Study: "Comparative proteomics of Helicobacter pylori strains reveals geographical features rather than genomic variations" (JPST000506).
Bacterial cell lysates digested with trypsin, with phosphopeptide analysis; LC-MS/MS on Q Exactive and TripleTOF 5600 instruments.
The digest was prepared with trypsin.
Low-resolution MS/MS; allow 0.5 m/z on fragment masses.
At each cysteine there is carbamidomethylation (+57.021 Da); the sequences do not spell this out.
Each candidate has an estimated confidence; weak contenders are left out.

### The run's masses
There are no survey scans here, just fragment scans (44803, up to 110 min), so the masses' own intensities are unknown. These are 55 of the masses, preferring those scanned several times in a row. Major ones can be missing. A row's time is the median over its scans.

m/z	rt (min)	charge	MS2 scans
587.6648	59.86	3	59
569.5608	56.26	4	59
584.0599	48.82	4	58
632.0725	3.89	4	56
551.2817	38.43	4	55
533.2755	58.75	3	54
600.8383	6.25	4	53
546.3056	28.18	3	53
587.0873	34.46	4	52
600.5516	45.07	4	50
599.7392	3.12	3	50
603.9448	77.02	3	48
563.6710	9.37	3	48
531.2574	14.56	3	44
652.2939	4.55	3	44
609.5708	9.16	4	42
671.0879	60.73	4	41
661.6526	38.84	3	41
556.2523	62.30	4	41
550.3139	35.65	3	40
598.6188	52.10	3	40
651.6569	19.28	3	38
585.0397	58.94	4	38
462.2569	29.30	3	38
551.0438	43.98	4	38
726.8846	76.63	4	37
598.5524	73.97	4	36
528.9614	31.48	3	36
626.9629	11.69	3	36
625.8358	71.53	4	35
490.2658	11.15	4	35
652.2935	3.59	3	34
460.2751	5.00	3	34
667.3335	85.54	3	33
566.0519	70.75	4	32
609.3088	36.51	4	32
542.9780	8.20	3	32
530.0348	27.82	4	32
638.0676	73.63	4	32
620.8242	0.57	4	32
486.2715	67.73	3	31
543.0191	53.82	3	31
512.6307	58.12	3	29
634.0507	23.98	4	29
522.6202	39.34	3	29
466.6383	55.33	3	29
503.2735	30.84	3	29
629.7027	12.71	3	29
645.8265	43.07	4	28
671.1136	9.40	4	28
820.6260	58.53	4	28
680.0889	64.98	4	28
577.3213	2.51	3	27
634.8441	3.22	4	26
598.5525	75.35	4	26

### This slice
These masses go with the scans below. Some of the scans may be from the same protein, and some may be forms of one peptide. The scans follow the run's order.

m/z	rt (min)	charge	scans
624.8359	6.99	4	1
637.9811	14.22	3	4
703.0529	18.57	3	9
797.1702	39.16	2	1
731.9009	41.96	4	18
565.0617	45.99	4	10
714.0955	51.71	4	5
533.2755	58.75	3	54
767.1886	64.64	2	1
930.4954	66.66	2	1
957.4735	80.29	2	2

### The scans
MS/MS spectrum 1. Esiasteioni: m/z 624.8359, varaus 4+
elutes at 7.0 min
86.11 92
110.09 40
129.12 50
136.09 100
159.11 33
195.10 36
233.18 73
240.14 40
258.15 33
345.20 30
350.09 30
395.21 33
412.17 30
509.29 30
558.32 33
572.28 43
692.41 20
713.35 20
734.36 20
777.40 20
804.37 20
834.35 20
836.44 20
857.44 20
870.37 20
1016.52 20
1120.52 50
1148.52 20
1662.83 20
Proposed sequence: KKMDALDSNLLAFLNQQTHATH (0.90)
Protein: Uncharacterized protein (ECC12_04330, A0A438PTY9)
Peak identities:
Imm-L/I: 86.11
Imm-H: 110.09
b2^2 or y2^2: 129.12
b3^2: 195.10
y4^2: 233.18
b2-17 or y2-17: 240.14
y7^2: 412.17
y14^2 or y7-18: 804.37
b18^2: 1016.52
y20^2 or b20^2: 1120.52

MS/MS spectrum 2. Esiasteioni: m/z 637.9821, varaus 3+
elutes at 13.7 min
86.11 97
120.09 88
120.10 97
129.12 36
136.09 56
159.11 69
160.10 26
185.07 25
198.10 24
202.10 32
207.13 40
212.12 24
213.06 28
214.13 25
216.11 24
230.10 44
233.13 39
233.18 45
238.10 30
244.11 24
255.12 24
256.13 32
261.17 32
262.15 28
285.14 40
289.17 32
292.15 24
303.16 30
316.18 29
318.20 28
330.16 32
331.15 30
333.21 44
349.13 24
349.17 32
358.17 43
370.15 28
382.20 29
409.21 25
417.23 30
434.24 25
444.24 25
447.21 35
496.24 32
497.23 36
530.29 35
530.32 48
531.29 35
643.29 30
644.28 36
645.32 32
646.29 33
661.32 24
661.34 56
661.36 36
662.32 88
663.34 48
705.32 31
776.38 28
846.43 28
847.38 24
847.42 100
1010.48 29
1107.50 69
Proposed sequence: AFVRACECVIDFSLPK (0.80); NSFLQDVPYWMLQNR selected as M+1 (0.10); none of these (0.10)
More than one sequence is compatible with the scan.
Protein: 4-hydroxy-tetrahydrodipicolinate reductase (dapB, A0A1A9H8Q8), if the peptide is right
Peak identities, taking the likeliest candidate:
Imm-L/I: 86.11
Imm-F: 120.10
y1-18: 129.12
b4^2: 238.10
y2: 244.11
b3: 318.20
y4: 444.24
b11^2: 661.34
b6: 705.32
y14^2: 847.42

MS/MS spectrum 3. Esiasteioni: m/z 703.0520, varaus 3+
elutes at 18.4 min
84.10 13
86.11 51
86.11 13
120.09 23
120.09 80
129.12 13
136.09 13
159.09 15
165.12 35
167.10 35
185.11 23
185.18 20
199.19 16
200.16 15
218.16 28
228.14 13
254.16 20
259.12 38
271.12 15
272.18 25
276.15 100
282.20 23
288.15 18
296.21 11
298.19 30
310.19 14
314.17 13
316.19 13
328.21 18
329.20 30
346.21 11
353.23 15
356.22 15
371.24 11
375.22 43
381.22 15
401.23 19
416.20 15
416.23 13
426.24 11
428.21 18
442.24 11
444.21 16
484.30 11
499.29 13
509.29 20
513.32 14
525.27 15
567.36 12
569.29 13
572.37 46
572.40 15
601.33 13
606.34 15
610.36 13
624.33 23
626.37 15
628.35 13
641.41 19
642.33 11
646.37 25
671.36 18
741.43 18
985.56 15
Proposed sequence: NGVIKNTSQFYDPKNIIR (0.25); none of these (0.75)
Protein: AAA domain-containing protein (RGC63_03255, A0AAW9KPK8), if the peptide is right
Peak identities:
Imm-L/I: 86.11
Imm-F: 120.09
Imm-Y: 136.09
b3-17: 254.16
b3: 271.12
y2: 288.15
y3: 401.23
b6: 626.37
y12^2: 741.43

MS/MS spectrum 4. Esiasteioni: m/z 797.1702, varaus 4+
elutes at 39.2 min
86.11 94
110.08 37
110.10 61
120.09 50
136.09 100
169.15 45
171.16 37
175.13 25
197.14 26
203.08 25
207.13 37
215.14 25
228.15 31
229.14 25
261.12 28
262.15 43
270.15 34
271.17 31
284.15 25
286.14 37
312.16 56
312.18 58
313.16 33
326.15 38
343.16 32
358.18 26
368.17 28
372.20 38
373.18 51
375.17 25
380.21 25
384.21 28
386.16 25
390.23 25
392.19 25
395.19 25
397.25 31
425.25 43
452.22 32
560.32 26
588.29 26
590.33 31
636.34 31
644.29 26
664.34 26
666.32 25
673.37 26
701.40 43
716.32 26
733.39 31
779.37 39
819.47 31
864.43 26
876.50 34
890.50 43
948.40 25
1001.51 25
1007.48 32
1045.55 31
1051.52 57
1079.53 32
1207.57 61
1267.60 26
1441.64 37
Proposed sequence: IGLISSQTNNGAMNGIGVQVGYKQFFGEKK (0.90)
Protein: a variant or close relative of HopQ (hopQ, Q3KRX2)
Peak identities:
Imm-L/I: 86.11
Imm-F: 120.09
Imm-Y: 136.09
b2: 171.16
y3^2: 203.08
b3: 284.15
y3-18: 386.16
b4: 397.25
y9^2: 588.29
b13^2: 644.29
y11^2: 666.32
y19^3 or b14^2: 701.40
y15^2 or b18^2: 864.43
y19^2: 1051.52
y20^2: 1079.53

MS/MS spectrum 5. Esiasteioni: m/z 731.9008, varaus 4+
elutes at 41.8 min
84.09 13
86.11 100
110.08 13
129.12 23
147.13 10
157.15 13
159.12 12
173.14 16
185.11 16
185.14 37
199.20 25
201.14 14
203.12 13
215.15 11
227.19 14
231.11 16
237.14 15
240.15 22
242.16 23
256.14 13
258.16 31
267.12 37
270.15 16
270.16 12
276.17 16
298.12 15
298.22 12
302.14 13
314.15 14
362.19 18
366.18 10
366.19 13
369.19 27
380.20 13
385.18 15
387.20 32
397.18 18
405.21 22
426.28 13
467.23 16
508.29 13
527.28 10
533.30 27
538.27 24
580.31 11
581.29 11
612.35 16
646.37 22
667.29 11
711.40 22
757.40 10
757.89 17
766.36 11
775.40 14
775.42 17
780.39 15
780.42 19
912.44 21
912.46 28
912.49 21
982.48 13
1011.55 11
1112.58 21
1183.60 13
Proposed sequence: ANGLVDFSKVLQNTTIGTLDLGSNATFK (0.90)
Protein: Toxin (F7218_05675, A0A7K1P1H8)
Peak identities:
Imm-L/I: 86.11
y1-18: 129.12
y1: 147.13
a3: 215.15
y2-18: 276.17
y10^2: 533.30
y5: 580.31
y12^2: 612.35
y6: 667.29

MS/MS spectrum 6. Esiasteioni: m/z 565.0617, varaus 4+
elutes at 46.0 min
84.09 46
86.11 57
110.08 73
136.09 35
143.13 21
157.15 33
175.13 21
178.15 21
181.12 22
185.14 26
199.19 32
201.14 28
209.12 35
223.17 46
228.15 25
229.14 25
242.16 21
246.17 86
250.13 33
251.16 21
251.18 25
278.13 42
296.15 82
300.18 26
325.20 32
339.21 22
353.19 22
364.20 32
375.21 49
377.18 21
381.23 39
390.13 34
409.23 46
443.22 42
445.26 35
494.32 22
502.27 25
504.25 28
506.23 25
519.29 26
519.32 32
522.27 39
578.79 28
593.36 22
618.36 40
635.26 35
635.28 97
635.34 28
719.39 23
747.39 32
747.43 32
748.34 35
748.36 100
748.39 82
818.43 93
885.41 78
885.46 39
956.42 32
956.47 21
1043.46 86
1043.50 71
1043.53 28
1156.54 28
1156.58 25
Proposed sequence: SLEDFLGQEHLIGKDAPLFK (0.45); SLEDFIGQEHLIGKDAPLFK (0.45)
I/L variants: identical fragment masses.
Protein: Replication-associated recombination protein A (AM496_07940, A0ABD4B3L7)
Peak identities, taking the likeliest candidate:
Imm-L/I: 86.11
Imm-H: 110.08
b2: 201.14
b6^2: 353.19
b4: 445.26
y4: 504.25
b10^2: 578.79
b11^2: 635.28
y13^2: 748.36
y7: 818.43
b10: 1156.54

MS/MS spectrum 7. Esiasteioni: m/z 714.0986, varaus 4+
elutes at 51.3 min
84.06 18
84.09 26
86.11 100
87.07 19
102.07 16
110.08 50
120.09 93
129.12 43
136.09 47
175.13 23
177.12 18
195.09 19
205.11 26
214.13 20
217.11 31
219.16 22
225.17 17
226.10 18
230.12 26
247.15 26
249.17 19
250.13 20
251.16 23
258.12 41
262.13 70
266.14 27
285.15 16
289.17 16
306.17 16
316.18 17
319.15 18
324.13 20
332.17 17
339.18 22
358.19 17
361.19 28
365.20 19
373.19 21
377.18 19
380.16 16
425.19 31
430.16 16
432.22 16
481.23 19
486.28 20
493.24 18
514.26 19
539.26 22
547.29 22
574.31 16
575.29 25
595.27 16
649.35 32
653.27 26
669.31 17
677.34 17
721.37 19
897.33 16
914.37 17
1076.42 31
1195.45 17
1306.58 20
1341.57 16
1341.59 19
Proposed sequence: IM(+15.99)QAFGFSYEM(+15.99)ELSTRPAKSIGDDK (0.60); none of these (0.40)
Protein: a variant or close relative of Threonine--tRNA ligase (thrS, P56071), if the peptide is right
Peak identities:
Imm-L/I: 86.11
Imm-F: 120.09
y1-18: 129.12
Imm-Y: 136.09
y2: 262.13
a3: 361.19
y3: 377.18
a4: 432.22
y5: 547.29
y16^2 or b24-18^3: 897.33
y24^3: 914.37

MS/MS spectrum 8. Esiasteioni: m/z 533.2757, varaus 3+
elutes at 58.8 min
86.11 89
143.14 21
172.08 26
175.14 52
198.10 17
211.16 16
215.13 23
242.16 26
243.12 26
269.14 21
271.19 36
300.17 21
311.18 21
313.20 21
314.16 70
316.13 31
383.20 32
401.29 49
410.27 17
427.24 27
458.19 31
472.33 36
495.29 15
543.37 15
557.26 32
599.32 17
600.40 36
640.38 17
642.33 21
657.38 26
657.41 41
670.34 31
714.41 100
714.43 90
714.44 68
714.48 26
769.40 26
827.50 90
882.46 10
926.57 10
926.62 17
Proposed sequence: VASRCGGTLPGFGYR (0.98)
Peak identities:
Imm-L/I: 86.11
a2: 143.14
y1: 175.14
y3^2: 198.10
y5^2: 300.17
b6^2: 316.13
b5-17: 557.26
y5: 599.32
y13^2: 714.41

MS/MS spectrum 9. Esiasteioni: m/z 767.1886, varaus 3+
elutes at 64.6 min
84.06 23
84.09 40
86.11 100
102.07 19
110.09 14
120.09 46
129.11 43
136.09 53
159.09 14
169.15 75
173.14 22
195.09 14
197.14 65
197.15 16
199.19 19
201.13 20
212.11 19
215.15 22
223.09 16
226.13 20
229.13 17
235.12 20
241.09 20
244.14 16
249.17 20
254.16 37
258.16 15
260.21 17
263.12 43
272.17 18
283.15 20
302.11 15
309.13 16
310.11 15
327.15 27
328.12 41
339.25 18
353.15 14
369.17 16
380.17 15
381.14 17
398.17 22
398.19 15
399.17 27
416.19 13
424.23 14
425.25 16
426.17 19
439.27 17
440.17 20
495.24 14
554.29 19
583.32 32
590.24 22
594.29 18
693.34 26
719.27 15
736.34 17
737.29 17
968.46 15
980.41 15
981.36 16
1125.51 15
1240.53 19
Proposed sequence: LALVGLVIMPLAAIPIGKIIRK (0.60); none of these (0.40)
Protein: ABC transporter permease (AA977_01800, A0A1A9HBK2), if the peptide is right
Peak identities:
Imm-L/I: 86.11
y1-18: 129.11
y3: 416.19
b15^2: 737.29

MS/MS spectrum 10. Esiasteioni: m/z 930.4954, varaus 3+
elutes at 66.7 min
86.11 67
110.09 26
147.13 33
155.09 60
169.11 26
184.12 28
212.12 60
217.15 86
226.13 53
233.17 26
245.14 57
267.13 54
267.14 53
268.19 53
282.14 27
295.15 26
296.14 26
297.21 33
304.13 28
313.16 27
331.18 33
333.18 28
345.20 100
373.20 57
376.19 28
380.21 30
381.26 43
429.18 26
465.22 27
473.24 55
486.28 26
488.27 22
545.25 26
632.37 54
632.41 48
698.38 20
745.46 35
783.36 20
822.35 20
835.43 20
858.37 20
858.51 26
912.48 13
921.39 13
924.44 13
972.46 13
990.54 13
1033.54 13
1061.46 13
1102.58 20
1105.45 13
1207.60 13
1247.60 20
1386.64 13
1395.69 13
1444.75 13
Proposed sequence: MLNVESAALKSLEDSKQSIVDEAALK (0.70); DEIKSM(+15.99)VLEQLEEELEAQKSALIK (0.05); none of these (0.25)
More than one sequence is compatible with the scan.
Protein: NADH-quinone oxidoreductase subunit G (DB721_06520, A0A7Z6X7S8), if the peptide is right
Peak identities, taking the likeliest candidate:
Imm-L/I: 86.11
y1: 147.13
a2: 217.15
b2: 245.14
y3-18: 313.16
y3 or a3: 331.18
y7^2 or b7^2: 373.20
b9^2: 465.22
y9^2: 473.24
y7: 745.46
y8: 858.51
b9-17: 912.48
y21^2: 1102.58
b13 or y13-17: 1386.64

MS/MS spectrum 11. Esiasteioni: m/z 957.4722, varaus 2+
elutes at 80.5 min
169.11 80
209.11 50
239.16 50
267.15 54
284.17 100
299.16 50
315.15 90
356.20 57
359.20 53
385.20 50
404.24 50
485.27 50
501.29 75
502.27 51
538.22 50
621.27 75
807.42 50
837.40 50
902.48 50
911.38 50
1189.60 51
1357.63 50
Proposed sequence: EQGLEIQLTHHNETHK (0.90)
Protein: Uncharacterized protein (Q8RMX9)
Peak identities:
y2-17: 267.15
y2: 284.17
b3: 315.15
y3: 385.20
y7: 902.48
b8: 911.38
y11: 1357.63

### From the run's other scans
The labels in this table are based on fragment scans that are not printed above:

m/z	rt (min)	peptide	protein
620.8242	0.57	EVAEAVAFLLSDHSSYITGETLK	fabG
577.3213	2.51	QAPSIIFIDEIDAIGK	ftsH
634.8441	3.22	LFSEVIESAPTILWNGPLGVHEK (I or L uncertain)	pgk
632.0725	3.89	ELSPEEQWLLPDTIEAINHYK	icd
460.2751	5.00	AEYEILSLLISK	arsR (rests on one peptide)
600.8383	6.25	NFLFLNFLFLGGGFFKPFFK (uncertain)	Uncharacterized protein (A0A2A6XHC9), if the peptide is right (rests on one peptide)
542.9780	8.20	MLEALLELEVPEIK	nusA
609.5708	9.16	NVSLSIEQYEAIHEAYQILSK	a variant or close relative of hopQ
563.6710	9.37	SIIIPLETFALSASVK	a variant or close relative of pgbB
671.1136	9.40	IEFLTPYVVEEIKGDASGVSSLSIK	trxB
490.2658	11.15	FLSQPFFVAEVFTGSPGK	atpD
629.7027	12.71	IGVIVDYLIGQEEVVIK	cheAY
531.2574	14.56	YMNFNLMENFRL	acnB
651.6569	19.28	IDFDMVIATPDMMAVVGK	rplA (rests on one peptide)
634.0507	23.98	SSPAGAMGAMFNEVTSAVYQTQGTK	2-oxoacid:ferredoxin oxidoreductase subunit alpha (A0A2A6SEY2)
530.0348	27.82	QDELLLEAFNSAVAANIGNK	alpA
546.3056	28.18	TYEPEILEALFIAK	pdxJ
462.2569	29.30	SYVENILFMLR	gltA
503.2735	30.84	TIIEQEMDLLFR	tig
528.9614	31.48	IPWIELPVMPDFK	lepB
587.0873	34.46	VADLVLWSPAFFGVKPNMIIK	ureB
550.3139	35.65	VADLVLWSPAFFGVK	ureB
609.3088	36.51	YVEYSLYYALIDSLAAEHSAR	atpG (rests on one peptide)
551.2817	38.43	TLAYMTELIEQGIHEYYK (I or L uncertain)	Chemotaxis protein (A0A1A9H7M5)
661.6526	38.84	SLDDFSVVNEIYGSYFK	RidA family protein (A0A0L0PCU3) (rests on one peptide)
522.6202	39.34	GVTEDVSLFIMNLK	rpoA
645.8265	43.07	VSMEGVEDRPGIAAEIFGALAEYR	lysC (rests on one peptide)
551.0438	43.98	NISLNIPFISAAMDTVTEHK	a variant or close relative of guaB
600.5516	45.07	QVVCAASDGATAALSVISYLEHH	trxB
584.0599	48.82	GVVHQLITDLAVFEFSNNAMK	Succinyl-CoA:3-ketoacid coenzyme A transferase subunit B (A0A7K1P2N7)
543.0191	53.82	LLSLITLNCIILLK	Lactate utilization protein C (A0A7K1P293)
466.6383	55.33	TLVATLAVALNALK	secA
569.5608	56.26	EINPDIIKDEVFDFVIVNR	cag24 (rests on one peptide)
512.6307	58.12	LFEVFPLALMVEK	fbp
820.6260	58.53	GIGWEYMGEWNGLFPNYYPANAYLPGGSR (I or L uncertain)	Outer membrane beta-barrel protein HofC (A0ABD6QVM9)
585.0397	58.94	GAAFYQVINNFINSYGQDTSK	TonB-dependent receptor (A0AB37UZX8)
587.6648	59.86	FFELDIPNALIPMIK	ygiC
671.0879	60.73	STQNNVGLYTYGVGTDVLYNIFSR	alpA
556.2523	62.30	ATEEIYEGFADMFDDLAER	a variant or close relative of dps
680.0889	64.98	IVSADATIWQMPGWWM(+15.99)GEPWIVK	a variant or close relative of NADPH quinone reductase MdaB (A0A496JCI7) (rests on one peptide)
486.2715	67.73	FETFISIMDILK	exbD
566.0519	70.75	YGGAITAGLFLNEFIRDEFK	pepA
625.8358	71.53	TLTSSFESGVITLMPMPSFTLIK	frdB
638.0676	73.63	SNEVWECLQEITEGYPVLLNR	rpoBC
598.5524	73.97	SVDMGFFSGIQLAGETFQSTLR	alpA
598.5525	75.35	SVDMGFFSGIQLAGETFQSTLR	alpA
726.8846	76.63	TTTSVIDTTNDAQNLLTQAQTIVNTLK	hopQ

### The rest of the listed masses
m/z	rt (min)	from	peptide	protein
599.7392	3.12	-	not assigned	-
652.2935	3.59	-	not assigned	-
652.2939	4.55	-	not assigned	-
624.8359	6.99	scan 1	KKMDALDSNLLAFLNQQTHATH	Uncharacterized protein (A0A438PTY9)
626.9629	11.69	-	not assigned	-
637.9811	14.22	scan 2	AFVRACECVIDFSLPK (uncertain)	dapB, if the peptide is right
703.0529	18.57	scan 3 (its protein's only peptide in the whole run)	NGVIKNTSQFYDPKNIIR (only a guess)	AAA domain-containing protein (A0AAW9KPK8), if the peptide is right (rests on one peptide)
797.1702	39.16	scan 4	IGLISSQTNNGAMNGIGVQVGYKQFFGEKK	a variant or close relative of hopQ
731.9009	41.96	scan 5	ANGLVDFSKVLQNTTIGTLDLGSNATFK	Toxin (A0A7K1P1H8)
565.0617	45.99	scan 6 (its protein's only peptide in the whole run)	SLEDFLGQEHLIGKDAPLFK (I or L uncertain)	Replication-associated recombination protein A (A0ABD4B3L7) (rests on one peptide)
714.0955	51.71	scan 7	IM(+15.99)QAFGFSYEM(+15.99)ELSTRPAKSIGDDK (uncertain)	a variant or close relative of thrS, if the peptide is right
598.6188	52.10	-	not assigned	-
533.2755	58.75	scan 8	VASRCGGTLPGFGYR	-
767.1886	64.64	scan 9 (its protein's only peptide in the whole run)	LALVGLVIMPLAAIPIGKIIRK (uncertain)	ABC transporter permease (A0A1A9HBK2), if the peptide is right (rests on one peptide)
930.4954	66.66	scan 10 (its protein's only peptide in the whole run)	MLNVESAALKSLEDSKQSIVDEAALK (uncertain)	NADH-quinone oxidoreductase subunit G (A0A7Z6X7S8), if the peptide is right (rests on one peptide)
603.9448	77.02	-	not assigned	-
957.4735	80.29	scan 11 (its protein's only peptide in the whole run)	EQGLEIQLTHHNETHK	Uncharacterized protein (Q8RMX9) (rests on one peptide)
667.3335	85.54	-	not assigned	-